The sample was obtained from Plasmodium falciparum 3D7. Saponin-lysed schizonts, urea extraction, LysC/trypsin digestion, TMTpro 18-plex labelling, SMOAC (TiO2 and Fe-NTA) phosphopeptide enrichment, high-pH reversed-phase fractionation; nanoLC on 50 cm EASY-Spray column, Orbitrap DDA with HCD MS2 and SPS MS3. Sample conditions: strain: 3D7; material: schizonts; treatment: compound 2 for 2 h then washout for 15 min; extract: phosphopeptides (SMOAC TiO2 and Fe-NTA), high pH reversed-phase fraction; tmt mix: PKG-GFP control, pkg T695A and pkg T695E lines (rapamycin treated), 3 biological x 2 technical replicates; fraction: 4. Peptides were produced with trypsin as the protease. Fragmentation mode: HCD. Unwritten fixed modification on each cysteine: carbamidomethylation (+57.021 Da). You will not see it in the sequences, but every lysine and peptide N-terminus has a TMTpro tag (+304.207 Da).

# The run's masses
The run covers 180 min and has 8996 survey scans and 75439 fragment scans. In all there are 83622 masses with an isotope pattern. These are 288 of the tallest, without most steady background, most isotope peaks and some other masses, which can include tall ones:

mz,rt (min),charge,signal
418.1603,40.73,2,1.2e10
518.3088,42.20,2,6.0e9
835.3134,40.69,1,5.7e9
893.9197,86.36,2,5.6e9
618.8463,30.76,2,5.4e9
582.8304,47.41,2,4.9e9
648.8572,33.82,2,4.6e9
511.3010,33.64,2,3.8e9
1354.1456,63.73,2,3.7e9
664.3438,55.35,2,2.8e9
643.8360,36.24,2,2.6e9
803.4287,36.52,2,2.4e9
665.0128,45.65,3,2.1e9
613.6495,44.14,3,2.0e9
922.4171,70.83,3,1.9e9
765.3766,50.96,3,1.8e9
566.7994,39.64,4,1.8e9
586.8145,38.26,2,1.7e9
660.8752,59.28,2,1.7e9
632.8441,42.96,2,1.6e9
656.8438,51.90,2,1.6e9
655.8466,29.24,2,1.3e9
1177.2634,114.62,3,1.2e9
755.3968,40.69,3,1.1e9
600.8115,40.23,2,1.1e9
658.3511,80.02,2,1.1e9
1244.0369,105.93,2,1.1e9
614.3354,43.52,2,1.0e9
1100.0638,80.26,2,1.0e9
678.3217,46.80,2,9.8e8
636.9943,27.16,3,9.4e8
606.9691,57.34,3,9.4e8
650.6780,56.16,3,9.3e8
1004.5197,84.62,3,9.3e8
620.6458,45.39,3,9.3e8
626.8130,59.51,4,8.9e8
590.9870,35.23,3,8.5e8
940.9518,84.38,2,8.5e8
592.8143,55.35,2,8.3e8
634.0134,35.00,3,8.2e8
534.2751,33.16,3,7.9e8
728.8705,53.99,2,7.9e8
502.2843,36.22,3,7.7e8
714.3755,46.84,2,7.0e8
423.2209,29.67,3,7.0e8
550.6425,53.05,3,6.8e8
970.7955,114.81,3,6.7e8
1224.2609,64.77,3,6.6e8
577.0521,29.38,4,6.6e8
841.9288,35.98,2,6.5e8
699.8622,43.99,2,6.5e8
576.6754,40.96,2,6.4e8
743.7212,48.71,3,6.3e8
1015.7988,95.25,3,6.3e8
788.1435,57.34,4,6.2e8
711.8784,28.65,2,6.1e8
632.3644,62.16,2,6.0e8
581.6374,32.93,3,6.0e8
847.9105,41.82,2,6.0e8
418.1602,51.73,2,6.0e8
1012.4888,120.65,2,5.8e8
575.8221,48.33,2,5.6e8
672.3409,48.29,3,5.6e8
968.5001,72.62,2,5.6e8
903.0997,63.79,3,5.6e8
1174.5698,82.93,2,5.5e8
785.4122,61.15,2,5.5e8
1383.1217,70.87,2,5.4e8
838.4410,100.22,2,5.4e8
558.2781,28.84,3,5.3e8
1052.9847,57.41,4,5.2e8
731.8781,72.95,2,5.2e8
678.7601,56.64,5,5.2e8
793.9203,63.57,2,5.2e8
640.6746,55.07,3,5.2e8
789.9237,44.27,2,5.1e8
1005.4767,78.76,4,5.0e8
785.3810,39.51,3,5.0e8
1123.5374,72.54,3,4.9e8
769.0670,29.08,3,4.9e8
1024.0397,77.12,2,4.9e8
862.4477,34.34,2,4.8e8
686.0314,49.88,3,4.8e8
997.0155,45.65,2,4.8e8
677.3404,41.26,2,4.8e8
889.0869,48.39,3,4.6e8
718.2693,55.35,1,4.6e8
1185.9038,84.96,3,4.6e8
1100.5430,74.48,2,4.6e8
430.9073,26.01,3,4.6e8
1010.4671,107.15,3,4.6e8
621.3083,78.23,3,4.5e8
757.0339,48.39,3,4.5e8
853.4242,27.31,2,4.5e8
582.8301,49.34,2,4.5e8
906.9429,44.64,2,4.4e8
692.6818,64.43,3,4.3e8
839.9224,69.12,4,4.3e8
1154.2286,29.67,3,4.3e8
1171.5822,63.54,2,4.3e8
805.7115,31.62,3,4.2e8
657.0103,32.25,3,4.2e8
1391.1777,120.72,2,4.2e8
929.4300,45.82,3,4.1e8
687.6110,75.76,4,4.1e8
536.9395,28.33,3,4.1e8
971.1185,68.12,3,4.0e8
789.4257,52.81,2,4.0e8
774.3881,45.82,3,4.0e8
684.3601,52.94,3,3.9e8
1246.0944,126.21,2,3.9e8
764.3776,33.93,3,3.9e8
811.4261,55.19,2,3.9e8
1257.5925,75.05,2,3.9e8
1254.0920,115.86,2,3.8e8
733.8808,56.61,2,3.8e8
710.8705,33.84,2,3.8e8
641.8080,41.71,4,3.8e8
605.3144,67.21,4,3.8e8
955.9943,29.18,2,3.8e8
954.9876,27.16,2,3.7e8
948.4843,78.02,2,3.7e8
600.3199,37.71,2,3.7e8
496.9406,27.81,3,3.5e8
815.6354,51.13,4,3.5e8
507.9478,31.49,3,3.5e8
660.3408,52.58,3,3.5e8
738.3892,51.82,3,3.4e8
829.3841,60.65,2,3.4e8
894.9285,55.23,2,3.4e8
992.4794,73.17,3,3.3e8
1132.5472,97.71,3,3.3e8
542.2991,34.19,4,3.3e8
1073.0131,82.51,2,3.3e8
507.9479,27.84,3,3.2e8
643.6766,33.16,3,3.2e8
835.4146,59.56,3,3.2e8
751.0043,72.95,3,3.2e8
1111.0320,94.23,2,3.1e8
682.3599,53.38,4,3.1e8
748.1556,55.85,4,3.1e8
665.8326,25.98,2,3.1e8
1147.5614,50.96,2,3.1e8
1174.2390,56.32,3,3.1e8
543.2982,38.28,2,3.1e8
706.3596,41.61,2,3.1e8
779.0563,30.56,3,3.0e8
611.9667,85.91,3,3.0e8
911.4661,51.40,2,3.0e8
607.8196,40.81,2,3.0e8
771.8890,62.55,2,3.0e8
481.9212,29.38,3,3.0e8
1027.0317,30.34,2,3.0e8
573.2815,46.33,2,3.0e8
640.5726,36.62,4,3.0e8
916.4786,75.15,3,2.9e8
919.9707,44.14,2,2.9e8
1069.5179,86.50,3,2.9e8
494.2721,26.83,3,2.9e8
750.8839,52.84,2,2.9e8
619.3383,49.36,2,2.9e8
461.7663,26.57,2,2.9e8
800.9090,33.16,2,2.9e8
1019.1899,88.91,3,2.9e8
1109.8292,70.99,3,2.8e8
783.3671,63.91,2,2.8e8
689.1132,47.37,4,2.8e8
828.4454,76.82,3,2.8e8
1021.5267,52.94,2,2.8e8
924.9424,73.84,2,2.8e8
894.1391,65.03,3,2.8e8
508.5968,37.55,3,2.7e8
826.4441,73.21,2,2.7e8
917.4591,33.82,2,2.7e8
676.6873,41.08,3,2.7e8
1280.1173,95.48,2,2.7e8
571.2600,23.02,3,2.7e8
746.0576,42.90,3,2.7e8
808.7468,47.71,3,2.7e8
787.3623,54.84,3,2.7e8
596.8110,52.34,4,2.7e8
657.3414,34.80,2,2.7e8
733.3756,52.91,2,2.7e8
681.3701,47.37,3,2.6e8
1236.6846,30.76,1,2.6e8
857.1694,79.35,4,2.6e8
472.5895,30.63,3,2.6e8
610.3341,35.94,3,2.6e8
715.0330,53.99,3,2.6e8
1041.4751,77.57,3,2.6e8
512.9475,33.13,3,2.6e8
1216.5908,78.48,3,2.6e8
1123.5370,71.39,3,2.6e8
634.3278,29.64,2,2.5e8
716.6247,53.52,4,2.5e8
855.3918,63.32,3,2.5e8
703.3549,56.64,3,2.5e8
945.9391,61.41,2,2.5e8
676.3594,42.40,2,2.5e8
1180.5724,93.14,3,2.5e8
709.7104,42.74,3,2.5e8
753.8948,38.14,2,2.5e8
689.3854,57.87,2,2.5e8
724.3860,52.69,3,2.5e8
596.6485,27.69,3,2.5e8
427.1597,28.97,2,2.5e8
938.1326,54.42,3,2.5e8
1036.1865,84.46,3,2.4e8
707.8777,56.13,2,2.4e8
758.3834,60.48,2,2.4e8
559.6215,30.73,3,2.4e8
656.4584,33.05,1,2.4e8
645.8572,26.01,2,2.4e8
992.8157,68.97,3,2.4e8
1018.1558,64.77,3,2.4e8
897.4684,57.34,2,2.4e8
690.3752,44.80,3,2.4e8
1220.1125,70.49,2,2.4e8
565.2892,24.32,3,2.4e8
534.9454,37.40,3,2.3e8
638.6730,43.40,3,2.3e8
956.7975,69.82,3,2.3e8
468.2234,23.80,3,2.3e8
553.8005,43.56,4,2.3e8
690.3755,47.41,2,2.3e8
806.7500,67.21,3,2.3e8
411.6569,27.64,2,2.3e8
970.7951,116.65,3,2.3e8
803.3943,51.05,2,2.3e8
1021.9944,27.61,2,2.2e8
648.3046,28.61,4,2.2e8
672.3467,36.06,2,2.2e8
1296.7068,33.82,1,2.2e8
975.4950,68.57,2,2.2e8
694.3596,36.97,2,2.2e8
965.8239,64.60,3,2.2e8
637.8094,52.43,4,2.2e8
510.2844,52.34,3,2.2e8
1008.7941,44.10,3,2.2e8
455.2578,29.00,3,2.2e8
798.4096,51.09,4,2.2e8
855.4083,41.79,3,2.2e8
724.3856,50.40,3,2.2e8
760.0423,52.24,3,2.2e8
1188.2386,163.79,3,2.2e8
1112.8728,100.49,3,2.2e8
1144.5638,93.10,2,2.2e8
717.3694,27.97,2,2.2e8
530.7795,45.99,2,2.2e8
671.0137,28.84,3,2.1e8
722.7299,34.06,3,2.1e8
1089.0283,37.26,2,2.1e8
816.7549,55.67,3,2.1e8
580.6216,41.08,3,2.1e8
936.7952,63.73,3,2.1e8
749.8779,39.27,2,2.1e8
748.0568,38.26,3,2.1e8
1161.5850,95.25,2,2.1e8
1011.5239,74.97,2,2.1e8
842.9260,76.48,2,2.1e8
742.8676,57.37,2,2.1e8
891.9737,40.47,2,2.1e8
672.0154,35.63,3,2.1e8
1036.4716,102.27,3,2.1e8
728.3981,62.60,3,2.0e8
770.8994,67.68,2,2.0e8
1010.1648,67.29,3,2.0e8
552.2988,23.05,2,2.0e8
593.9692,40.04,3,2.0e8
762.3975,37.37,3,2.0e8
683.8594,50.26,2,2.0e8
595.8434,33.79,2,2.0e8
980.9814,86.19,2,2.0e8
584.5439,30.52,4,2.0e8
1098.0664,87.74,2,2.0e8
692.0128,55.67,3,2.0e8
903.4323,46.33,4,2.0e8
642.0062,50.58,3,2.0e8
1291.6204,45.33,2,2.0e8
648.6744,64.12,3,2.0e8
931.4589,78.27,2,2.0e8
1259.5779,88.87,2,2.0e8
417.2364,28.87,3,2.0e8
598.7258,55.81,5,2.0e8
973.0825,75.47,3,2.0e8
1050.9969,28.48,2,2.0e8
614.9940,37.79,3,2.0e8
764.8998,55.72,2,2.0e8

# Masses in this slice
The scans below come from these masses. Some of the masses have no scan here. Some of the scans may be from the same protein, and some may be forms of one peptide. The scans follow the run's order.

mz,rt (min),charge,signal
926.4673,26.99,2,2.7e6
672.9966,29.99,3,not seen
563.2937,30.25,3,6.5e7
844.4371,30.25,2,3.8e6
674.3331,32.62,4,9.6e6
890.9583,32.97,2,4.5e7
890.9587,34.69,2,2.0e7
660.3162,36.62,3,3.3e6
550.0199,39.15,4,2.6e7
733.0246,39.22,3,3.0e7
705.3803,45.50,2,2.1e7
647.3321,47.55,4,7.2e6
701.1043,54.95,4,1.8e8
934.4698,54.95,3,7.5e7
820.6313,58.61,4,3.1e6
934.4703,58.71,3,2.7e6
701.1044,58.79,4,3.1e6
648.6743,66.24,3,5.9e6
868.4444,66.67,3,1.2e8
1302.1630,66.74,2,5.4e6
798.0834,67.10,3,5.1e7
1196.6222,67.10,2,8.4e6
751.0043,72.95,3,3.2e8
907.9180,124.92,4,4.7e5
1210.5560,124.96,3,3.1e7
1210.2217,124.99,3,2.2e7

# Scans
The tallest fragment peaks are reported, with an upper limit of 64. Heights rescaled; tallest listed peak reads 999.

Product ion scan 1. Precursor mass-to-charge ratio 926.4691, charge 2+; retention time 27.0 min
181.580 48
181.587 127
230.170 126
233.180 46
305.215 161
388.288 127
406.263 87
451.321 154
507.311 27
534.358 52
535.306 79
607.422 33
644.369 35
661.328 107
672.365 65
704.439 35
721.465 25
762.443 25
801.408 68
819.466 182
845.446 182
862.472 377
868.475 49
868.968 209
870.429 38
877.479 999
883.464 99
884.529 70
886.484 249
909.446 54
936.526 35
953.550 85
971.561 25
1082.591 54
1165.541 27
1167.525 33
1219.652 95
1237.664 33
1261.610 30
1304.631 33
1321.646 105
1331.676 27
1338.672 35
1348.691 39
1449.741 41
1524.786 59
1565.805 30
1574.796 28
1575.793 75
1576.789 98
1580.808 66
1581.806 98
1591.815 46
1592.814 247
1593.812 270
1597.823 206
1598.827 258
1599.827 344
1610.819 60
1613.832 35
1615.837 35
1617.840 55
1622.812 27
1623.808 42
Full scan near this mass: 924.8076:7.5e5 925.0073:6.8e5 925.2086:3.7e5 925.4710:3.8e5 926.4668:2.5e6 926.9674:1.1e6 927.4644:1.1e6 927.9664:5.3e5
Likeliest peptide: TEHES(+79.97)YNRK - firm, 99%
Protein: peptidylprolyl isomerase (PF3D7_0812500, Q8IAW1)
Annotated peaks:
877.479	precursor-H3PO4^2
305.215	cleaved tag
451.321	y1
1219.652	y7-H3PO4
406.263	b1
953.550	y5-H3PO4
535.306	b2
884.529	y4
801.408	b4
672.365	b3
1082.591	y6-H3PO4
1348.691	y8-H3PO4
870.429	b5-H3PO4
704.439	y3-NH3
644.369	a3
607.422	y2
507.311	a2
721.465	y3

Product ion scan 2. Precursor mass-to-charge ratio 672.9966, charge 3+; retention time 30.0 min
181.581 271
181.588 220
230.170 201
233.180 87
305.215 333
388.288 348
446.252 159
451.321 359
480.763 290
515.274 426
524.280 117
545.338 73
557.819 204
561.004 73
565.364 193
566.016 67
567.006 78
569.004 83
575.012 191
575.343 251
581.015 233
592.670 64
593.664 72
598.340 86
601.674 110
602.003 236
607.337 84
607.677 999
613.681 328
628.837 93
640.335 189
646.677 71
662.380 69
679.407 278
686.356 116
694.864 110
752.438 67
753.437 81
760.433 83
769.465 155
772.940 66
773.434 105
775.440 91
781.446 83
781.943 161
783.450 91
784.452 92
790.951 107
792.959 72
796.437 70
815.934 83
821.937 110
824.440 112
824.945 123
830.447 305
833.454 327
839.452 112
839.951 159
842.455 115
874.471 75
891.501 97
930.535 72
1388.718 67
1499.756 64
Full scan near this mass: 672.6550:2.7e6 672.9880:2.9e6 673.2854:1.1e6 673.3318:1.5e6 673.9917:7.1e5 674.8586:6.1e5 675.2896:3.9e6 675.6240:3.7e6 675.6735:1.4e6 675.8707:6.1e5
Likeliest peptide: RTSQNS(+79.97)S(+79.97)INNK - firm, 99%
Protein: peptidylprolyl isomerase (PF3D7_0812500, Q8IAW1)
Annotated peaks:
451.321	y1
305.215	cleaved tag
480.763	b6-H3PO4^2
679.407	y3
565.364	y2
640.335	precursor-H3PO4^3
446.252	b5^2
891.501	b5
760.433	b4-NH3
874.471	b5-NH3
545.338	b2-NH3
662.380	y3-NH3

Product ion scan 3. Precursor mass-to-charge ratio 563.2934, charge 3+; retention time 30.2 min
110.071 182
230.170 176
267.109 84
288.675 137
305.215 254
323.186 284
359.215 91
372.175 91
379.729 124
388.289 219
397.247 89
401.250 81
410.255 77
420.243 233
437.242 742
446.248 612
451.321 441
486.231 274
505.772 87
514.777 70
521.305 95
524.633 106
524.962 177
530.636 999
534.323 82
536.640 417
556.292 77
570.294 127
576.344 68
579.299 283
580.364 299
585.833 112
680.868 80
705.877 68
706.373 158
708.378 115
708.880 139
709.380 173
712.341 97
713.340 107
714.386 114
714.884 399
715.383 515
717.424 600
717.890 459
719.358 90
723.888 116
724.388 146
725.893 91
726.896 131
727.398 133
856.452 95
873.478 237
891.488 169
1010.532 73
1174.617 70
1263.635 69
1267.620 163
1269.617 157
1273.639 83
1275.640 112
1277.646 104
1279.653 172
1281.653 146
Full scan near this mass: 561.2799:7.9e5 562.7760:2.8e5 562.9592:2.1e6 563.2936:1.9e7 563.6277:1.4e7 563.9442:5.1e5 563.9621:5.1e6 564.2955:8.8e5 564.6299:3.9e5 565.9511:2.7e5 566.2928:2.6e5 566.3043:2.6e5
Likeliest peptide: DRS(+79.97)LDHEK - firm, 99%
Protein: peptidylprolyl isomerase (PF3D7_0812500, Q8IAW1)
Annotated peaks:
530.636	precursor-H3PO4^3
437.242	b5-H3PO4^2
717.424	y3
451.321	y1
580.364	y2
323.186	b3-H3PO4^2
486.231	b5^2
305.215	cleaved tag
873.478	b5-H3PO4
420.243	b1
110.071	immonium H
288.675	b2^2
570.294	b7-H3PO4^2
379.729	b4-H3PO4^2
585.833	y7-H3PO4^2
372.175	b3^2
359.215	y3^2
505.772	b6-H3PO4^2
267.109	internal HE
1010.532	b6-H3PO4
576.344	b2

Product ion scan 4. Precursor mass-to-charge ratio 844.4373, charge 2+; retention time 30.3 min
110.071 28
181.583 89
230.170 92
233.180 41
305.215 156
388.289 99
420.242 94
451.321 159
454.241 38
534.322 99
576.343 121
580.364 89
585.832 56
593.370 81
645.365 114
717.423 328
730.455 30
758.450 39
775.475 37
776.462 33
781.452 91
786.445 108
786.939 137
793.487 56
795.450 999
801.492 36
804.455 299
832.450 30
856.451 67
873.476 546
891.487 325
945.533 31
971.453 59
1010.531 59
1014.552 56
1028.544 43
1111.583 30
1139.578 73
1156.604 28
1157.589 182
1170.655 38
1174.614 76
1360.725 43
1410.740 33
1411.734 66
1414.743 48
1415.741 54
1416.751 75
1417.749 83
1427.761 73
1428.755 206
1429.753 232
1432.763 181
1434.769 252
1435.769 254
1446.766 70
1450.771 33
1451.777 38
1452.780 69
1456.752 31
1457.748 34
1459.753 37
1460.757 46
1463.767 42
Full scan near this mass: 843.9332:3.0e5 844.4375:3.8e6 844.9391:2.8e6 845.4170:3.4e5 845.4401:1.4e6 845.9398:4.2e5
Same neutral mass as scan 3, in a different charge state and at about the same time. Recurring here: that scan's b1, b2, y1, y2 and y3.
Likeliest peptide: DRS(+79.97)LDHEK - firm, 99%
Protein: peptidylprolyl isomerase (PF3D7_0812500, Q8IAW1)
Annotated peaks:
795.450	precursor-H3PO4^2
873.476	b5-H3PO4
717.423	y3
451.321	y1
305.215	cleaved tag
576.343	b2
645.365	b3-H3PO4
420.242	b1
580.364	y2
1139.578	b7-H3PO4
1010.531	b6-H3PO4
971.453	b5
585.832	y7-H3PO4^2
1014.552	y6-H3PO4
758.450	b4-H3PO4
1170.655	y7-H3PO4
945.533	y5
832.450	y4
110.071	immonium H

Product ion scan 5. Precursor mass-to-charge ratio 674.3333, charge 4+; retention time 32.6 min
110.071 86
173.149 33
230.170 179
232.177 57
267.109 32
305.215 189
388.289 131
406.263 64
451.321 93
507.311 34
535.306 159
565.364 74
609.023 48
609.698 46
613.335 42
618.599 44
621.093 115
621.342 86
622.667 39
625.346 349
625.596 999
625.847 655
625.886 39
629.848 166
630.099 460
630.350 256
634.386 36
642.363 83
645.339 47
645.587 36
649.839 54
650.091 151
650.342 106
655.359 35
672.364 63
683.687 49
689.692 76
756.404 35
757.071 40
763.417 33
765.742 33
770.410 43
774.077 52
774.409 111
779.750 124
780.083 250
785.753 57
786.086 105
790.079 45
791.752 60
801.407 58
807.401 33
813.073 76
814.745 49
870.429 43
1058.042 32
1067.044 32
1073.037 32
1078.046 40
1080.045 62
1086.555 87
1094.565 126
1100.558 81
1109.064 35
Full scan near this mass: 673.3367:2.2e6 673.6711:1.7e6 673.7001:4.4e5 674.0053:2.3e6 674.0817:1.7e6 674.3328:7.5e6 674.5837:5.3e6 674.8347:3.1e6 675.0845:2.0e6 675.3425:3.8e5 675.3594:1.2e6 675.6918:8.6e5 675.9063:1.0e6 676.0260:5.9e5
Compared with scan 1, this peptide measures about 842.38 Da heavier. Shared peaks include that scan's b1, b2, b3, b4 and y1.
Likeliest peptide: TEHES(+79.97)YNRKES(+79.97)NK - fair, 70%; alternatively TEHESY(+79.97)NRKES(+79.97)NK - speculative, 15%; alternatively TEHES(+79.97)Y(+79.97)NRKESNK - speculative, 5%
Positional isomers that this scan does not fully resolve.
Protein: peptidylprolyl isomerase (PF3D7_0812500, Q8IAW1)
Annotated peaks (first sequence):
305.215	cleaved tag
535.306	b2
650.091	precursor-H3PO4^4 13C
650.342	precursor-H3PO4^4 13C2
451.321	y1
110.071	immonium H
565.364	y2
406.263	b1
672.364	b3
801.407	b4
649.839	precursor-H3PO4^4
870.429	b5-H3PO4
634.386	y3-H3PO4
507.311	a2

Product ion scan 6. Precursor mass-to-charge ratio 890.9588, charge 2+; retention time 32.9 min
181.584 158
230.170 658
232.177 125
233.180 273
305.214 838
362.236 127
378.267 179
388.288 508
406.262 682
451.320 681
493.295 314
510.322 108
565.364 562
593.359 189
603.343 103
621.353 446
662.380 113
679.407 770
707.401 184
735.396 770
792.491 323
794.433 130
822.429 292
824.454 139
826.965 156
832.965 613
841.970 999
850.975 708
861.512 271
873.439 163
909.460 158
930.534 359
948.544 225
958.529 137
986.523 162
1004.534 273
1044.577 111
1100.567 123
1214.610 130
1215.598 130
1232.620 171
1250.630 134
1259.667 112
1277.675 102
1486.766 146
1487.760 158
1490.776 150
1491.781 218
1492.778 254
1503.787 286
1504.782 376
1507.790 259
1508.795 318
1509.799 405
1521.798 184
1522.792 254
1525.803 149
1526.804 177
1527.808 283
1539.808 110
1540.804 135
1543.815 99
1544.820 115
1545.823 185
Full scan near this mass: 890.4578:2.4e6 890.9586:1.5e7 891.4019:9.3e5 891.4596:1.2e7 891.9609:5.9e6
Relative to scan 2, this peptide measures about 236.06 Da lighter. Shared peaks include scan 2's y1, y2 and y3.
Likeliest peptide: TSQNSS(+79.97)INNK - firm, 98%
Protein: peptidylprolyl isomerase (PF3D7_0812500, Q8IAW1)
Annotated peaks:
841.970	precursor-H3PO4^2
305.214	cleaved tag
679.407	y3
735.396	b4
406.262	b1
451.320	y1
565.364	y2
621.353	b3
792.491	y4
493.295	b2
822.429	b5
1004.534	b7-H3PO4
861.512	y5-H3PO4
948.544	y6-H3PO4
593.359	a3
707.401	a4
378.267	a1
1232.620	b9-H3PO4
794.433	a5
662.380	y3-NH3
603.343	b3-H2O
1277.675	y9-H3PO4

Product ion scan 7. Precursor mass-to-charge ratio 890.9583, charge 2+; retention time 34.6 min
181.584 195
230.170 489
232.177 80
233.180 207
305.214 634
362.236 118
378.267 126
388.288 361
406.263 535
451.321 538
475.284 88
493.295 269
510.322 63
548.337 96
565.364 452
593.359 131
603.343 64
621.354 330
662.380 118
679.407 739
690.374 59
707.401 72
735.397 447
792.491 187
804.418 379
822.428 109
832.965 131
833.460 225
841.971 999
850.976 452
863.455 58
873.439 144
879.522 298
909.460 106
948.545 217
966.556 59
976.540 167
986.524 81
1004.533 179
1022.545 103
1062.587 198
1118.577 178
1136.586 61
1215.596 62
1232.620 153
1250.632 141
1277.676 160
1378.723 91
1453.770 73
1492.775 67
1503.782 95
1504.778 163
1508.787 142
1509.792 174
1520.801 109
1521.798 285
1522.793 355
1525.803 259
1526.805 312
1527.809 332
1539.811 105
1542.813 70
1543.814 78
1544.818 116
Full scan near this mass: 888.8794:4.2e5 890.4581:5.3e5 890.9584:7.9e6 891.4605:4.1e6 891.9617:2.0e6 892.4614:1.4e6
The same precursor as scan 6, but 2 min later. A modification may sit on another residue here, which would move the fragments between the two sites. Recurring here: that scan's b1, b2, b3, b4, y1, y2, y3 and y4.
Likeliest peptide: TSQNS(+79.97)SINNK - tentative, 50%; alternatively TSQNSS(+79.97)INNK - tentative, 50%
Positional isomers that this scan does not fully resolve.
Protein: peptidylprolyl isomerase (PF3D7_0812500, Q8IAW1)
Annotated peaks (first sequence):
841.971	precursor-H3PO4^2
679.407	y3
305.214	cleaved tag
451.321	y1
406.263	b1
565.364	y2
735.397	b4
804.418	b5-H3PO4
621.354	b3
879.522	y5
493.295	b2
948.545	y6-H3PO4
1062.587	y7-H3PO4
792.491	y4
1004.533	b7-H3PO4
1118.577	b8-H3PO4
1277.676	y9-H3PO4
1232.620	b9-H3PO4
593.359	a3
378.267	a1
662.380	y3-NH3
548.337	y2-NH3
475.284	b2-H2O
707.401	a4
603.343	b3-H2O

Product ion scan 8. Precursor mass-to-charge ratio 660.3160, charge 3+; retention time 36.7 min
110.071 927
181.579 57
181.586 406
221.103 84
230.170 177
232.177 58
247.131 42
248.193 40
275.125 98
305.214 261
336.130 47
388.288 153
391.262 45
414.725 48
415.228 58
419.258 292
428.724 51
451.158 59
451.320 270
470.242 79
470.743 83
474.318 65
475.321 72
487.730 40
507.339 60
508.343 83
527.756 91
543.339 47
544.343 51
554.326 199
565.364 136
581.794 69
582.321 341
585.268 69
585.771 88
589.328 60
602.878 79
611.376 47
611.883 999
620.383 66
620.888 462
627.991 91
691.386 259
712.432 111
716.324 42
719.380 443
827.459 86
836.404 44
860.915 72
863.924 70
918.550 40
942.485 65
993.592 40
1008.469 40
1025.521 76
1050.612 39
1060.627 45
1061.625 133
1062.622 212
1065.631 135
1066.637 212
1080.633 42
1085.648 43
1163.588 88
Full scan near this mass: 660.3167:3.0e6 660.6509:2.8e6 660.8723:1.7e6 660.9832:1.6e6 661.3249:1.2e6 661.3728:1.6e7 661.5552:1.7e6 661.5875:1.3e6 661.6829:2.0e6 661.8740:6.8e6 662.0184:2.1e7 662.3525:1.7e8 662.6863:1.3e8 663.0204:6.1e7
Likeliest peptide: NYHHT(+79.97)DDFNK - firm, 99%
Protein: peptidylprolyl isomerase (PF3D7_0812500, Q8IAW1)
Annotated peaks:
110.071	immonium H
719.380	b3
582.321	b2
419.258	b1
451.320	y1
305.214	cleaved tag
691.386	a3
554.326	a2
565.364	y2
712.432	y3
275.125	internal HH
527.756	b6-H3PO4^2
585.771	b7-H3PO4^2 13C
827.459	y4
470.743	b5-H3PO4^2 13C
470.242	b5-H3PO4^2
1025.521	y6-H3PO4
585.268	b7-H3PO4^2
581.794	y7-H3PO4^2
942.485	y5
428.724	b4^2
391.262	a1
247.131	internal HH-CO

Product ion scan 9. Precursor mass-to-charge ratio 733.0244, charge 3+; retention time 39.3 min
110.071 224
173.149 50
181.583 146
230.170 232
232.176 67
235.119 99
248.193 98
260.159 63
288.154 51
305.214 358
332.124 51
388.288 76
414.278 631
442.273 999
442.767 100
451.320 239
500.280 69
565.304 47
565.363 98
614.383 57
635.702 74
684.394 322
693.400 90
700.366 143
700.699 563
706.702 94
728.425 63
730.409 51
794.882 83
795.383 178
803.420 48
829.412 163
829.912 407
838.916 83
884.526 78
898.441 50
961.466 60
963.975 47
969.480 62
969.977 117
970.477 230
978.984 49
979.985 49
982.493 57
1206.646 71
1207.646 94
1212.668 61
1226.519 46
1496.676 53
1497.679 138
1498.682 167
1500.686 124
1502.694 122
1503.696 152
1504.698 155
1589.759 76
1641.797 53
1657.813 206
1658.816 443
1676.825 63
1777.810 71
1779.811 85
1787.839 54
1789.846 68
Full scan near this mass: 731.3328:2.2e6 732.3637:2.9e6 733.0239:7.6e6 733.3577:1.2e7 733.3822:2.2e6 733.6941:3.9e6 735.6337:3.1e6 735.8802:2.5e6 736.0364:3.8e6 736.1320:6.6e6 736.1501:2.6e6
Likeliest peptide: HPS(+79.97)YAEEDRNYK - firm, 98%
Protein: peptidylprolyl isomerase (PF3D7_0812500, Q8IAW1)
Annotated peaks:
442.273	b1
414.278	a1
305.214	cleaved tag
451.320	y1
110.071	immonium H
1657.813	y11-H3PO4
829.412	y11-H3PO4^2
700.366	precursor-H3PO4^3
442.767	y4^2
884.526	y4
500.280	y5^2
728.425	y3
614.383	y2

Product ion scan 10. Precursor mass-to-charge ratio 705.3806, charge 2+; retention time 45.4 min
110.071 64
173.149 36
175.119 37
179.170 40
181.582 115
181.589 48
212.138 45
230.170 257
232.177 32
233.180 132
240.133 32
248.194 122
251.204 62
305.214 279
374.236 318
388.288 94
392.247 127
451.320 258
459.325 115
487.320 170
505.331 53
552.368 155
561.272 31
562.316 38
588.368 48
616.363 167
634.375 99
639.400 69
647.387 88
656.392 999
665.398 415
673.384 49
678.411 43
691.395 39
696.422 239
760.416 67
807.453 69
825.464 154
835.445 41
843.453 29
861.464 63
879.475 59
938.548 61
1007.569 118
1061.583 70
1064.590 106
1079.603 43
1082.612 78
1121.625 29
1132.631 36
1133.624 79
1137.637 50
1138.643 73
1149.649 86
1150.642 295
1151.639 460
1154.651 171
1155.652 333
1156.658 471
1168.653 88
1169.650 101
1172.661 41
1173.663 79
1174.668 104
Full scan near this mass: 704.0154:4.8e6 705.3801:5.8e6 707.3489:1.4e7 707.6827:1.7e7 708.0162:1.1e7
Likeliest peptide: S(+79.97)IEGSTK - firm, 99%
Protein: peptidylprolyl isomerase (PF3D7_0812500, Q8IAW1)
Annotated peaks:
656.392	precursor-H3PO4^2
305.214	cleaved tag
451.320	y1
696.422	y4
487.320	b2-H3PO4
616.363	b3-H3PO4
552.368	y2
825.464	y5
639.400	y3
807.453	y5-H2O
760.416	b5-H3PO4
861.464	b6-H3PO4
938.548	y6
673.384	b4-H3PO4
678.411	y4-H2O

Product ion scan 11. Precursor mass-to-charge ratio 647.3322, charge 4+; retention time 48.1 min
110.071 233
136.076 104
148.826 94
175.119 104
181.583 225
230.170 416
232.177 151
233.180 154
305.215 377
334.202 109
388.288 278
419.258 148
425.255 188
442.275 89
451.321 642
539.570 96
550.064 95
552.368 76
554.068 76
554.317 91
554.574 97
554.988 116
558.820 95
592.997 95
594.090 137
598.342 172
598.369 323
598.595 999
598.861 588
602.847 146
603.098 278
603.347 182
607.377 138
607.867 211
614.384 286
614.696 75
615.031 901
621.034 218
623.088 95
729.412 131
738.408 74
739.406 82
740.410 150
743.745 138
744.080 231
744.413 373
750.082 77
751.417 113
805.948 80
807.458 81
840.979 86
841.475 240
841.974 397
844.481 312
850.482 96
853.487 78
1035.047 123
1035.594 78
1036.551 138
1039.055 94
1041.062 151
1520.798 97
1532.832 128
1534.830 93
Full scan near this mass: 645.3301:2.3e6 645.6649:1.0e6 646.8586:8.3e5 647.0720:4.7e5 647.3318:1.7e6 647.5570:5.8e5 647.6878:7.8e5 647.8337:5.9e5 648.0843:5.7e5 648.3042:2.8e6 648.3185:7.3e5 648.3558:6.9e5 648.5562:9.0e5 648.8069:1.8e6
Likeliest peptide: HS(+79.97)RIS(+79.97)HKQDDYK - good, 90%
Protein: peptidylprolyl isomerase (PF3D7_0812500, Q8IAW1)
Annotated peaks:
451.321	y1
305.215	cleaved tag
614.384	y2
110.071	immonium H
729.412	y3
334.202	b3-H3PO4^2
136.076	immonium Y
442.275	b1
805.948	y8-H3PO4^2

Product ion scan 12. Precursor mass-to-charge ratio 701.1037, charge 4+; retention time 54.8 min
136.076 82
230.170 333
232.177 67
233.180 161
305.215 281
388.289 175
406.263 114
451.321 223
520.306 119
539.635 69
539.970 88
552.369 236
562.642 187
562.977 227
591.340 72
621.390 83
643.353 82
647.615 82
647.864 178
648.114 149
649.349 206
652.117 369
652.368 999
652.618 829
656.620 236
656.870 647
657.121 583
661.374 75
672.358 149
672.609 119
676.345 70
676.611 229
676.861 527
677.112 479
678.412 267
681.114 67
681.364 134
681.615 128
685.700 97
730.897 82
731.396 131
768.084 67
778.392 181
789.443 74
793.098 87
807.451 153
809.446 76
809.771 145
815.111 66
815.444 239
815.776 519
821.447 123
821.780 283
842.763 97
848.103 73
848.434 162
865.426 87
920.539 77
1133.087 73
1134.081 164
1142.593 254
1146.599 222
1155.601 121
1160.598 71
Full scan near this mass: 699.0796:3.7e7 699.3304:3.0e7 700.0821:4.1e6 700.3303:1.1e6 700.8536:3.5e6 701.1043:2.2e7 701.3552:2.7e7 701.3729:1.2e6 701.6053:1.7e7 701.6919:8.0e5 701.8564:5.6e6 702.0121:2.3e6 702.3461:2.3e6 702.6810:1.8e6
Likeliest peptide: TNEESYKRS(+79.97)IEGS(+79.97)TK - good, 85%; alternatively TNEESY(+79.97)KRSIEGS(+79.97)TK - speculative, 10%
Positional isomers that this scan does not fully resolve.
Protein: peptidylprolyl isomerase (PF3D7_0812500, Q8IAW1)
Annotated peaks (first sequence):
676.861	precursor-H3PO4^4 13C
677.112	precursor-H3PO4^4 13C2
305.215	cleaved tag
678.412	y4-H3PO4
552.369	y2
676.611	precursor-H3PO4^4
451.321	y1
649.349	b3
778.392	b4
807.451	y5-H3PO4
731.396	b7^2 13C
520.306	b2
406.263	b1
539.970	b8^3 13C
865.426	b5
621.390	y3-H3PO4
136.076	immonium Y
730.897	b7^2
920.539	y6-H3PO4
539.635	b8^3

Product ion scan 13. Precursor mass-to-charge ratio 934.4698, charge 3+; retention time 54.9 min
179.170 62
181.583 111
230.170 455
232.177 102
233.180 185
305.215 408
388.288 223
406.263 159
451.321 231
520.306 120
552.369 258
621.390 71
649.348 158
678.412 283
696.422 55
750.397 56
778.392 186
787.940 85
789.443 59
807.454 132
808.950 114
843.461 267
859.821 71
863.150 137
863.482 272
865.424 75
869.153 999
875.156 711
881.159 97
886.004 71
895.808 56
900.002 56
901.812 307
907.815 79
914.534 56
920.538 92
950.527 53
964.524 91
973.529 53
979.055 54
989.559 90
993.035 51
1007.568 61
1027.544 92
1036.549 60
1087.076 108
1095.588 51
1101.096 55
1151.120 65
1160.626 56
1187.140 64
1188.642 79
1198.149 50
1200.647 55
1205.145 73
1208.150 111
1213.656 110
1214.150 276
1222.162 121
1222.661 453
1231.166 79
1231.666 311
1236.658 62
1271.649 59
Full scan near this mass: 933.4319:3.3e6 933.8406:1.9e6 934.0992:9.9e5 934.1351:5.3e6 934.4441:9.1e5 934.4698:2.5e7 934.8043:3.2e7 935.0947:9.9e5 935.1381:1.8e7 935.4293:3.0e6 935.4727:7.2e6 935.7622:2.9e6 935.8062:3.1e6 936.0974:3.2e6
The same neutral mass as scan 12, at another charge and at about the same time. The peaks in common include that scan's b1, b2, b3, b4, b5, y1 and y2.
Likeliest peptide: TNEESYKRS(+79.97)IEGS(+79.97)TK - good, 95%
Protein: peptidylprolyl isomerase (PF3D7_0812500, Q8IAW1)
Annotated peaks:
305.215	cleaved tag
901.812	precursor-H3PO4^3
678.412	y4-H3PO4
843.461	b9-H3PO4^2
552.369	y2
451.321	y1
778.392	b4
406.263	b1
649.348	b3
807.454	y5-H3PO4
520.306	b2
808.950	b8^2
920.538	y6-H3PO4
964.524	b11-H3PO4^2
865.424	b5
621.390	y3-H3PO4
750.397	a4
900.002	b10-H3PO4^2
993.035	b12-H3PO4^2

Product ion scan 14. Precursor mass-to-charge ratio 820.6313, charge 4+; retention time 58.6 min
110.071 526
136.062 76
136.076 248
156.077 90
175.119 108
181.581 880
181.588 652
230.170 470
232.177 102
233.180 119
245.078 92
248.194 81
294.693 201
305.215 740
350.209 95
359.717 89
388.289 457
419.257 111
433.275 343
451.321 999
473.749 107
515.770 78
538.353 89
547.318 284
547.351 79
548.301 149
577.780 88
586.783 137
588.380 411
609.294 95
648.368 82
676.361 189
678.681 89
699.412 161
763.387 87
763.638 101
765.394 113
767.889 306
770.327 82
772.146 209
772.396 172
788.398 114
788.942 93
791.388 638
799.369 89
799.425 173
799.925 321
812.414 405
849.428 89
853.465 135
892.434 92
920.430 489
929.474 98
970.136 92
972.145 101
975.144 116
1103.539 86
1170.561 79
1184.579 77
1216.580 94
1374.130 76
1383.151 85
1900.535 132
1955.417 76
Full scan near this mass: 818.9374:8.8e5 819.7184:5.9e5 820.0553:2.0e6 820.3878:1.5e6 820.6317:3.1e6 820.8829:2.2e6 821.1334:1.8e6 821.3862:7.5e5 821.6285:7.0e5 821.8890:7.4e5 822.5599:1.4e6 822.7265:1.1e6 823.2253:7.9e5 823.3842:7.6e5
Likeliest peptide: QNEDEIS(+79.97)NY(+79.97)ENKTNDEHK - tentative, 45%; alternatively QNEDEIS(+79.97)NYENKT(+79.97)NDEHK - tentative, 40%; alternatively QNEDEISNY(+79.97)ENKT(+79.97)NDEHK - speculative, 10%
Positional isomers that this scan does not fully resolve.
Protein: peptidylprolyl isomerase (PF3D7_0812500, Q8IAW1)
Annotated peaks (first sequence):
451.321	y1
305.215	cleaved tag
791.388	b4
110.071	immonium H
920.430	b5
588.380	y2
433.275	b1
547.318	b2
136.076	immonium Y
294.693	y2^2
676.361	b3
699.412	y3-H2O
473.749	y5^2
929.474	y5-NH3
350.209	y3-H2O^2
1216.580	b8-H3PO4
892.434	a5
763.387	a4
648.368	a3

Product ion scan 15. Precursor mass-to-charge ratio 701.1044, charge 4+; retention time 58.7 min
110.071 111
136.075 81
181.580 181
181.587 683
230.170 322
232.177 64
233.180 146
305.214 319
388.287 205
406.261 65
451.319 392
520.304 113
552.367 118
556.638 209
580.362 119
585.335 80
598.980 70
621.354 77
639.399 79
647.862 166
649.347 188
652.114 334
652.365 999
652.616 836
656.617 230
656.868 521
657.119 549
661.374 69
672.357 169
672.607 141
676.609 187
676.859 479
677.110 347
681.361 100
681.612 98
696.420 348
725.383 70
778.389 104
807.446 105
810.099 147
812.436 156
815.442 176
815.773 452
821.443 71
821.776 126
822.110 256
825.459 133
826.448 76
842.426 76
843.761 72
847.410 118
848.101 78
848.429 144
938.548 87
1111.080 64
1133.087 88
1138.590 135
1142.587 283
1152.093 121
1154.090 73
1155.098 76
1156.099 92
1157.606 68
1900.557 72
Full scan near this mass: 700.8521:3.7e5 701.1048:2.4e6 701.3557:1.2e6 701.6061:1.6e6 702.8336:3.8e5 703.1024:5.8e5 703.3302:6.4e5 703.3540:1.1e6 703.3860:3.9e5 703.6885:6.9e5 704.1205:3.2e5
The same neutral mass as scan 13, at another charge, but 4 min later. A modification may sit on another residue here, which would move the fragments between the two sites. Shared peaks include that scan's b1, b2, b3, b4, y1 and y2.
Likeliest peptide: TNEES(+79.97)YKRS(+79.97)IEGSTK - fair, 75%; alternatively TNEES(+79.97)Y(+79.97)KRSIEGSTK - speculative, 15%; alternatively TNEESY(+79.97)KRS(+79.97)IEGSTK - speculative, 10%
Positional isomers that this scan does not fully resolve.
Protein: peptidylprolyl isomerase (PF3D7_0812500, Q8IAW1)
Annotated peaks (first sequence):
676.859	precursor-H3PO4^4 13C
451.319	y1
696.420	y4
677.110	precursor-H3PO4^4 13C2
305.214	cleaved tag
649.347	b3
676.609	precursor-H3PO4^4
825.459	y5
552.367	y2
847.410	b5-H3PO4
520.304	b2
807.446	y5-H2O
778.389	b4
938.548	y6
136.075	immonium Y
639.399	y3
621.354	a3
406.261	b1

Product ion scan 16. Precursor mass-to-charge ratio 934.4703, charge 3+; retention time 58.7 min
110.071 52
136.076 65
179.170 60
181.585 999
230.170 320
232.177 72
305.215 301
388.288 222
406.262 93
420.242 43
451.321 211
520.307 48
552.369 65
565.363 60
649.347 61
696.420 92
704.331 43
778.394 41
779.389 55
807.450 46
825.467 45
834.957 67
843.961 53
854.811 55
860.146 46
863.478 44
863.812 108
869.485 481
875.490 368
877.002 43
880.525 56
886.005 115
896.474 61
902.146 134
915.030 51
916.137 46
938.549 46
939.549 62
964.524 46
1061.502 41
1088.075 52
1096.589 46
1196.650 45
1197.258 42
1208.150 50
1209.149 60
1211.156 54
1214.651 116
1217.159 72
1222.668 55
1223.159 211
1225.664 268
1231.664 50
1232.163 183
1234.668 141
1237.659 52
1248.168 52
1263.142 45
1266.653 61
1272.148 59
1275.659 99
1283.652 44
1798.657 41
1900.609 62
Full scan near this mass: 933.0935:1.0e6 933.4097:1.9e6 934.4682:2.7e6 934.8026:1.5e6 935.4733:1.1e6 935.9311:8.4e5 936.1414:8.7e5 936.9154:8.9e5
Likeliest peptide: TNEES(+79.97)YKRS(+79.97)IEGSTK - tentative, 40%; alternatively TNEES(+79.97)Y(+79.97)KRSIEGSTK - speculative, 30%; alternatively TNEESY(+79.97)KRS(+79.97)IEGSTK - speculative, 15%
Positional isomers that this scan does not fully resolve.
Protein: peptidylprolyl isomerase (PF3D7_0812500, Q8IAW1)
Annotated peaks (first sequence):
305.215	cleaved tag
451.321	y1
406.262	b1
696.420	y4
136.076	immonium Y
552.369	y2
649.347	b3
520.307	b2
807.450	y5-H2O
938.549	y6
825.467	y5
778.394	b4

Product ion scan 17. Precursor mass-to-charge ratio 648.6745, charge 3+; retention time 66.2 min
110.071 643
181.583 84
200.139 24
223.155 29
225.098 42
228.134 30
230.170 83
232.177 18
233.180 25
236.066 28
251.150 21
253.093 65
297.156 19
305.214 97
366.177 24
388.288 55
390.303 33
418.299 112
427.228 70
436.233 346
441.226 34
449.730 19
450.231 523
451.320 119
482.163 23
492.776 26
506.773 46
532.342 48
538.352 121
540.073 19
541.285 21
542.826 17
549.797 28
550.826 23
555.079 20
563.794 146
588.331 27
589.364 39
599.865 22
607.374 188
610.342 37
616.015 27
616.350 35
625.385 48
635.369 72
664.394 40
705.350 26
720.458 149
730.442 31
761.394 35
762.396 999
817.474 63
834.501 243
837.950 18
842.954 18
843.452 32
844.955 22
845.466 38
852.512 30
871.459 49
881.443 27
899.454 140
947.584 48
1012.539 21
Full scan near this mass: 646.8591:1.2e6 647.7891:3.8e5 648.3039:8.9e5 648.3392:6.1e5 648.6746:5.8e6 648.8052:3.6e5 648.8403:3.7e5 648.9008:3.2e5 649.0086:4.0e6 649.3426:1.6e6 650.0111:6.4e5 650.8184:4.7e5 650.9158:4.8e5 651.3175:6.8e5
Likeliest peptide: INDDHINIS(+79.97)SK - firm, 98%
Protein: peptidylprolyl isomerase (PF3D7_0812500, Q8IAW1)
Annotated peaks:
762.396	b4
110.071	immonium H
450.231	b5^2
834.501	y5-H3PO4
607.374	y3-H3PO4
720.458	y4-H3PO4
563.794	b7^2
899.454	b5
538.352	y2
451.320	y1
418.299	b1
305.214	cleaved tag
253.093	internal DH
871.459	a5
947.584	y6-H3PO4
532.342	b2
506.773	b6^2
225.098	internal DH-CO
616.350	precursor-H3PO4^3 13C
441.226	b5-H2O^2
390.303	a1
228.134	internal IN
223.155	internal HI-CO
616.015	precursor-H3PO4^3
881.443	b5-H2O
705.350	y3
200.139	internal IN-CO
366.177	internal DHI
482.163	internal NDDH
251.150	internal HI
1012.539	b6
542.826	y7-H3PO4^2

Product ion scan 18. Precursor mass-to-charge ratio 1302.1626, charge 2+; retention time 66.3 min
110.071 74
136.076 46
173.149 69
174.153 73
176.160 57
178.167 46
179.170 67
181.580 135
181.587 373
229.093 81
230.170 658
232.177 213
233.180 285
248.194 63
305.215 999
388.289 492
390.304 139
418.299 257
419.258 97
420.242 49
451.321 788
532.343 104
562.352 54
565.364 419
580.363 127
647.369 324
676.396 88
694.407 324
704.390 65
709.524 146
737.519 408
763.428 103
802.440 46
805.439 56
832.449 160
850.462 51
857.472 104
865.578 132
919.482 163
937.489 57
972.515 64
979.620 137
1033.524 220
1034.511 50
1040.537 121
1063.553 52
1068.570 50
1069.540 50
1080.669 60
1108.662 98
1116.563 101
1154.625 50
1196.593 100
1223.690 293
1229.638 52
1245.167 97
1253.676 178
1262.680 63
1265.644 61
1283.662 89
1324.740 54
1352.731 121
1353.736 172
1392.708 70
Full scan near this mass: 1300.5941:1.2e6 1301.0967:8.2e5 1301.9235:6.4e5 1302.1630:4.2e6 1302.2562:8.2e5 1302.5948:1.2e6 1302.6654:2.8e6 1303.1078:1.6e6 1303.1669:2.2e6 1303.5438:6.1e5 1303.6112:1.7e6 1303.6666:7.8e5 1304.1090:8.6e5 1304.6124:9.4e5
Likeliest peptide: KQNEDEIS(+79.97)NYENK - firm, 99%
Protein: peptidylprolyl isomerase (PF3D7_0812500, Q8IAW1)
Annotated peaks:
305.215	cleaved tag
451.321	y1
565.364	y2
737.519	b1
694.407	y3
1223.690	b5
1353.736	b6 13C
709.524	a1
979.620	b3
865.578	b2
1040.537	y6-H3PO4
1352.731	b6
857.472	y4
1108.662	b4
676.396	y3-H2O
1080.669	a4
1324.740	a6
136.076	immonium Y

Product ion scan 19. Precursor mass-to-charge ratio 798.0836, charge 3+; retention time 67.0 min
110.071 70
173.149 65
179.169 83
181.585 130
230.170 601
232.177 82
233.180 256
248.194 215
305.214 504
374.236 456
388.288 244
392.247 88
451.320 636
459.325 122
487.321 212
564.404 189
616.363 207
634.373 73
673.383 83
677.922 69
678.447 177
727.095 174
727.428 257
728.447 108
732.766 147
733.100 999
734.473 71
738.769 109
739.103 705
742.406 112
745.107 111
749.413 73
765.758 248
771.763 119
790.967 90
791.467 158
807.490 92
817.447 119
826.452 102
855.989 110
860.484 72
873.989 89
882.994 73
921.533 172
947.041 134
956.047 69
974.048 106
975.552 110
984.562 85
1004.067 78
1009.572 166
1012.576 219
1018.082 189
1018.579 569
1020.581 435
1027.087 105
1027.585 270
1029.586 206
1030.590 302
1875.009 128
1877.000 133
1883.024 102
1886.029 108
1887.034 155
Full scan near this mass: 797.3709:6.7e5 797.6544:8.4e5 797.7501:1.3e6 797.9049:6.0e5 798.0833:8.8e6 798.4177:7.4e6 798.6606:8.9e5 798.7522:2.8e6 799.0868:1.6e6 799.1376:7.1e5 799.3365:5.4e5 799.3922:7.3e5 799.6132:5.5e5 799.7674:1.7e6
Likeliest peptide: S(+79.97)IEGS(+79.97)TKNENLK - fair, 70%; alternatively S(+79.97)IEGST(+79.97)KNENLK - speculative, 20%
Positional isomers that this scan does not fully resolve.
Protein: peptidylprolyl isomerase (PF3D7_0812500, Q8IAW1)
Annotated peaks (first sequence):
451.320	y1
305.214	cleaved tag
487.321	b2-H3PO4
616.363	b3-H3PO4
564.404	y2
678.447	y3
921.533	y5
791.467	y9-H3PO4^2 13C
807.490	y4
790.967	y9-H3PO4^2
673.383	b4-H3PO4

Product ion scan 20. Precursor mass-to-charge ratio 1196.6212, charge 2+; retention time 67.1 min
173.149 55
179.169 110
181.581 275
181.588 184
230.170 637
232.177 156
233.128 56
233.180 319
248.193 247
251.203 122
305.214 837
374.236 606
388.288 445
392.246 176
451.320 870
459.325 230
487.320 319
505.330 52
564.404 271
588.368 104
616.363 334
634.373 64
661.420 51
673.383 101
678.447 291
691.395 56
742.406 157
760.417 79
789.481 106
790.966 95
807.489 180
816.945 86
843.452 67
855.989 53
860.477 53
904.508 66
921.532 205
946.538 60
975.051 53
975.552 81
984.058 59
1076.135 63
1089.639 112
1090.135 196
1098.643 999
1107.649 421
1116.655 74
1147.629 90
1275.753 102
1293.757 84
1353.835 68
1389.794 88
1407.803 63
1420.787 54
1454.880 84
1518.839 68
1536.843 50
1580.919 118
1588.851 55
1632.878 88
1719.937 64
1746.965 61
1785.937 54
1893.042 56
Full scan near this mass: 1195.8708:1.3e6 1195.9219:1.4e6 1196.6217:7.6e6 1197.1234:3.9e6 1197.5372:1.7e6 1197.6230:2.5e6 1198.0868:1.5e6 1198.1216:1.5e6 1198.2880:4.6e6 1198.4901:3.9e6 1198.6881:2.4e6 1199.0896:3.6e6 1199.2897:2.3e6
Likeliest peptide: S(+79.97)IEGS(+79.97)TKNENLK - tentative, 45%; alternatively SIEGS(+79.97)T(+79.97)KNENLK - speculative, 35%; alternatively S(+79.97)IEGST(+79.97)KNENLK - speculative, 15%
Positional isomers that this scan does not fully resolve.
Protein: peptidylprolyl isomerase (PF3D7_0812500, Q8IAW1)
Annotated peaks (first sequence):
451.320	y1
305.214	cleaved tag
616.363	b3-H3PO4
487.320	b2-H3PO4
678.447	y3
564.404	y2
921.532	y5
807.489	y4
1580.919	y9-H3PO4
789.481	y4-H2O
673.383	b4-H3PO4
790.966	y9-H3PO4^2
1147.629	precursor-H3PO4^2
1454.880	y7
1353.835	y6
904.508	y5-NH3
661.420	y3-NH3

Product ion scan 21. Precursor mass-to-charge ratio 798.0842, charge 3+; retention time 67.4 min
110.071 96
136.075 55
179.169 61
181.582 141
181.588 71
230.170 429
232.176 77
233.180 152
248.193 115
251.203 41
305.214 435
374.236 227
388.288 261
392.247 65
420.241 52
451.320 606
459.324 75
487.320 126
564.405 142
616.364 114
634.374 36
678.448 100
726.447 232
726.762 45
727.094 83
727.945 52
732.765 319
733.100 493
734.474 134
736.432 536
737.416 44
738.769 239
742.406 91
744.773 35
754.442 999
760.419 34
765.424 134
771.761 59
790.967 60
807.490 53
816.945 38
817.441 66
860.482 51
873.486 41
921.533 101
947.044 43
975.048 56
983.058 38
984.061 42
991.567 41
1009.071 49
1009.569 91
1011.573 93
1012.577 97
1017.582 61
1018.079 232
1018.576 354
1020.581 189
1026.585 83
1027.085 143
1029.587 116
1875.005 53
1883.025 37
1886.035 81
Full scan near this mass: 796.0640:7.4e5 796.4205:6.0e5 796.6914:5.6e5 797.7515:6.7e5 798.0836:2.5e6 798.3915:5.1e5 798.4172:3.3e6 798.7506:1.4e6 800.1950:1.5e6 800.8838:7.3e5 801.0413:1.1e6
Likeliest peptide: S(+79.97)IEGS(+79.97)TKNENLK - fair, 75%; alternatively S(+79.97)IEGST(+79.97)KNENLK - speculative, 15%; alternatively SIEGS(+79.97)T(+79.97)KNENLK - speculative, 10%
Positional isomers that this scan does not fully resolve.
Protein: peptidylprolyl isomerase (PF3D7_0812500, Q8IAW1)
Annotated peaks (first sequence):
451.320	y1
305.214	cleaved tag
564.405	y2
765.424	precursor-H3PO4^3
487.320	b2-H3PO4
616.364	b3-H3PO4
921.533	y5
678.448	y3
790.967	y9-H3PO4^2
807.490	y4
727.945	y7^2

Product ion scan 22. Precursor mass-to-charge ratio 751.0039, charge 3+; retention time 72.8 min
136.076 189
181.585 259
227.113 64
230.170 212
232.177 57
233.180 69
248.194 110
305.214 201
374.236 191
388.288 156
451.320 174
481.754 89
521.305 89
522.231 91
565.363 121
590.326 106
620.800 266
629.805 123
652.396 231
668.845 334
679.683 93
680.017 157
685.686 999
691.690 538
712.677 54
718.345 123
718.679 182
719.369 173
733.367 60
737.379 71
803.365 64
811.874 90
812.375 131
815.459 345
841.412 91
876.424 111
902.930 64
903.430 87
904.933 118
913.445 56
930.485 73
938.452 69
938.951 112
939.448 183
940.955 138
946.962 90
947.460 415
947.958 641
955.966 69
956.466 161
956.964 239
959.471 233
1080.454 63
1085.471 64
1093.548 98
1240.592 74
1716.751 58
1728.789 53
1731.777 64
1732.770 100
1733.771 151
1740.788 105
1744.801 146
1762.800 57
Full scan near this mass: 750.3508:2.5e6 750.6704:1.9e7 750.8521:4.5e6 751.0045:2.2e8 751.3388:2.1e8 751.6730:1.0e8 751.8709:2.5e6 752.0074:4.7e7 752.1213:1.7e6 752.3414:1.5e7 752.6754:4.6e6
Likeliest peptide: S(+79.97)FS(+79.97)ESRYDYSNK - fair, 75%; alternatively S(+79.97)FSES(+79.97)RYDYSNK - speculative, 20%
Positional isomers that this scan does not fully resolve.
Protein: peptidylprolyl isomerase (PF3D7_0812500, Q8IAW1)
Annotated peaks (first sequence):
815.459	y4
668.845	y8^2
652.396	y3
305.214	cleaved tag
136.076	immonium Y
718.679	precursor-H3PO4^3 13C
451.320	y1
718.345	precursor-H3PO4^3
565.363	y2
1093.548	y6
841.412	y11-H3PO4^2
521.305	b2-H3PO4
930.485	y5
733.367	y9^2

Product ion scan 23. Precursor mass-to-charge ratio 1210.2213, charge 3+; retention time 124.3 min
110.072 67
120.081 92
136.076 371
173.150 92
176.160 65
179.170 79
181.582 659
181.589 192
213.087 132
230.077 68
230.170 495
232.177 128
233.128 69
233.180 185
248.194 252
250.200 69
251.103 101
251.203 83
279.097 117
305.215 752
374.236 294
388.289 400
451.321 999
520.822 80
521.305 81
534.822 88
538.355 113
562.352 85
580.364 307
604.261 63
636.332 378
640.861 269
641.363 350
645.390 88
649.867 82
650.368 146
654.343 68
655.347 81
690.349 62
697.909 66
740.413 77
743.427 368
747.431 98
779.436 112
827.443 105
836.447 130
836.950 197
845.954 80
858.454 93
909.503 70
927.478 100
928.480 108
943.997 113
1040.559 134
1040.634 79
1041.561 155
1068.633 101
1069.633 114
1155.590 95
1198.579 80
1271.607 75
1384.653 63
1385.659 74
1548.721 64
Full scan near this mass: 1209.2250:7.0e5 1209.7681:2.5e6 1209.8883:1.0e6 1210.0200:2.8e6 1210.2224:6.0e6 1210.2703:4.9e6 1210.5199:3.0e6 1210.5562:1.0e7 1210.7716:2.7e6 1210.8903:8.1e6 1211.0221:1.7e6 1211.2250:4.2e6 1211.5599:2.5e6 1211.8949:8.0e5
Likeliest peptide: S(+79.97)FDKPDIYDVDYNDDIS(+79.97)DYEK - firm, 99%
Protein: peptidylprolyl isomerase (PF3D7_0812500, Q8IAW1)
Annotated peaks:
451.321	y1
305.215	cleaved tag
636.332	b3-H3PO4
136.076	immonium Y
743.427	y3
641.363	b6-H3PO4^2 13C
580.364	y2
640.861	b6-H3PO4^2
836.950	b9-H3PO4^2 13C
1041.561	y6-H3PO4 13C
1040.559	y6-H3PO4
836.447	b9-H3PO4^2
1069.633	b4-H3PO4 13C
928.480	y5-H3PO4 13C
1068.633	b4-H3PO4
927.478	y5-H3PO4
1155.590	y7-H3PO4
858.454	y4
120.081	immonium F
645.390	internal DKP
534.822	b4-H3PO4^2
562.352	y2-H2O
521.305	b2-H3PO4
1385.659	y9-H3PO4 13C
1384.653	y9-H3PO4
604.261	internal PDIYD

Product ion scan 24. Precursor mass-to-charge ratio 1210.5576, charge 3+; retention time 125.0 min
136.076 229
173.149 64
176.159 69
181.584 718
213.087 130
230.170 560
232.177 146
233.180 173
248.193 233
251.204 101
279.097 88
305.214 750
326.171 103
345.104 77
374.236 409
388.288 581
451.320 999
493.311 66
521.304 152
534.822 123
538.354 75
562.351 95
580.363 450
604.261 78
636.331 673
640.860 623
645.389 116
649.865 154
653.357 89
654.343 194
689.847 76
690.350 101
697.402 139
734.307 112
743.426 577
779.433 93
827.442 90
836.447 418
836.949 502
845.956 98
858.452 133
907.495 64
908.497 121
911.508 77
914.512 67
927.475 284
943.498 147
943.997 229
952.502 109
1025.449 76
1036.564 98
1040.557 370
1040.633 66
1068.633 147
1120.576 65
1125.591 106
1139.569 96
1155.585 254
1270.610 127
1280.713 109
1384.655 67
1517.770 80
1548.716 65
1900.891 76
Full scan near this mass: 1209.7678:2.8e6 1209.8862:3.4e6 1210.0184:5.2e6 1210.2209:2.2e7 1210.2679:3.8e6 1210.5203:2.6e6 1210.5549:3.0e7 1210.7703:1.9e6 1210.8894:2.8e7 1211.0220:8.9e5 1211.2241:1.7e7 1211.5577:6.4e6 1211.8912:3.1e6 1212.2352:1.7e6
Likeliest peptide: S(+79.97)FDKPDIYDVDYNDDIS(+79.97)DYEK selected as M+1 - firm, 99%
Protein: peptidylprolyl isomerase (PF3D7_0812500, Q8IAW1)
Annotated peaks:
451.320	y1
305.214	cleaved tag
636.331	b3-H3PO4
640.860	b6-H3PO4^2
743.426	y3
836.949	b9-H3PO4^2 13C
580.363	y2
836.447	b9-H3PO4^2
1040.557	y6-H3PO4
927.475	y5-H3PO4
1155.585	y7-H3PO4
943.997	b11-H3PO4^2 13C
136.076	immonium Y
521.304	b2-H3PO4
1068.633	b4-H3PO4
943.498	b11-H3PO4^2
697.402	b7-H3PO4^2
858.452	y4
213.087	internal PD
1270.610	y8-H3PO4
534.822	b4-H3PO4^2
645.389	internal DKP
734.307	b3
1280.713	b6-H3PO4
326.171	internal PDI
690.350	b6^2 13C
1139.569	b14-H3PO4^2
562.351	y2-H2O
279.097	internal YD
604.261	internal PDIYD
345.104	internal NDD
689.847	b6^2
1025.449	y5
1384.655	y9-H3PO4

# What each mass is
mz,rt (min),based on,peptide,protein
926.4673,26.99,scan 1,TEHES(+79.97)YNRK,peptidylprolyl isomerase (Q8IAW1)
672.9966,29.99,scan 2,RTSQNS(+79.97)S(+79.97)INNK,peptidylprolyl isomerase (Q8IAW1)
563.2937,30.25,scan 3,DRS(+79.97)LDHEK,peptidylprolyl isomerase (Q8IAW1)
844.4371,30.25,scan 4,DRS(+79.97)LDHEK,peptidylprolyl isomerase (Q8IAW1)
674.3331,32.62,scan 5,TEHES(+79.97)YNRKES(+79.97)NK (site uncertain),peptidylprolyl isomerase (Q8IAW1)
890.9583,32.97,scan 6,TSQNSS(+79.97)INNK,peptidylprolyl isomerase (Q8IAW1)
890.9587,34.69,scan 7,TSQNS(+79.97)SINNK (site uncertain),peptidylprolyl isomerase (Q8IAW1)
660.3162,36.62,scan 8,NYHHT(+79.97)DDFNK,peptidylprolyl isomerase (Q8IAW1)
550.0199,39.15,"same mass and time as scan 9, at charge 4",HPS(+79.97)YAEEDRNYK,peptidylprolyl isomerase (Q8IAW1)
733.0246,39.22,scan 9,HPS(+79.97)YAEEDRNYK,peptidylprolyl isomerase (Q8IAW1)
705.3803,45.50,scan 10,S(+79.97)IEGSTK,peptidylprolyl isomerase (Q8IAW1)
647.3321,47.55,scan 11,HS(+79.97)RIS(+79.97)HKQDDYK,peptidylprolyl isomerase (Q8IAW1)
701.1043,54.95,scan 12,TNEESYKRS(+79.97)IEGS(+79.97)TK (site uncertain),peptidylprolyl isomerase (Q8IAW1)
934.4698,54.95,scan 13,TNEESYKRS(+79.97)IEGS(+79.97)TK,peptidylprolyl isomerase (Q8IAW1)
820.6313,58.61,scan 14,QNEDEIS(+79.97)NY(+79.97)ENKTNDEHK (site uncertain),peptidylprolyl isomerase (Q8IAW1)
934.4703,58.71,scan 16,TNEES(+79.97)YKRS(+79.97)IEGSTK (site uncertain),peptidylprolyl isomerase (Q8IAW1)
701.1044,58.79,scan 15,TNEES(+79.97)YKRS(+79.97)IEGSTK (site uncertain),peptidylprolyl isomerase (Q8IAW1)
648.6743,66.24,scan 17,INDDHINIS(+79.97)SK,peptidylprolyl isomerase (Q8IAW1)
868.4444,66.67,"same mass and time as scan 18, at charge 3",KQNEDEIS(+79.97)NYENK,peptidylprolyl isomerase (Q8IAW1)
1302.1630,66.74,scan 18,KQNEDEIS(+79.97)NYENK,peptidylprolyl isomerase (Q8IAW1)
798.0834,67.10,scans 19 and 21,S(+79.97)IEGS(+79.97)TKNENLK (site uncertain),peptidylprolyl isomerase (Q8IAW1)
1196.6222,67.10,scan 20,S(+79.97)IEGS(+79.97)TKNENLK (site uncertain),peptidylprolyl isomerase (Q8IAW1)
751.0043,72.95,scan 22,S(+79.97)FS(+79.97)ESRYDYSNK (site uncertain),peptidylprolyl isomerase (Q8IAW1)
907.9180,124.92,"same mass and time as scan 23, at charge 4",S(+79.97)FDKPDIYDVDYNDDIS(+79.97)DYEK,peptidylprolyl isomerase (Q8IAW1)
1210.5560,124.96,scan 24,S(+79.97)FDKPDIYDVDYNDDIS(+79.97)DYEK selected as M+1,peptidylprolyl isomerase (Q8IAW1)
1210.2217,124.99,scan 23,S(+79.97)FDKPDIYDVDYNDDIS(+79.97)DYEK,peptidylprolyl isomerase (Q8IAW1)

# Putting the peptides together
- Scans 1, 2, 3, 4, 5, 6, 7, 8, 9, 10, 11, 12, 13, 14, 15, 16, 17, 18, 19, 20, 21, 22, 23 and 24: 16 peptides of peptidylprolyl isomerase (PF3D7_0812500, Q8IAW1). These scans cover residues 471-509, 520-540, 566-589, 624-635, 762-771, 780-790, 814-825, 849-856 and 884-895 of its 958 residues.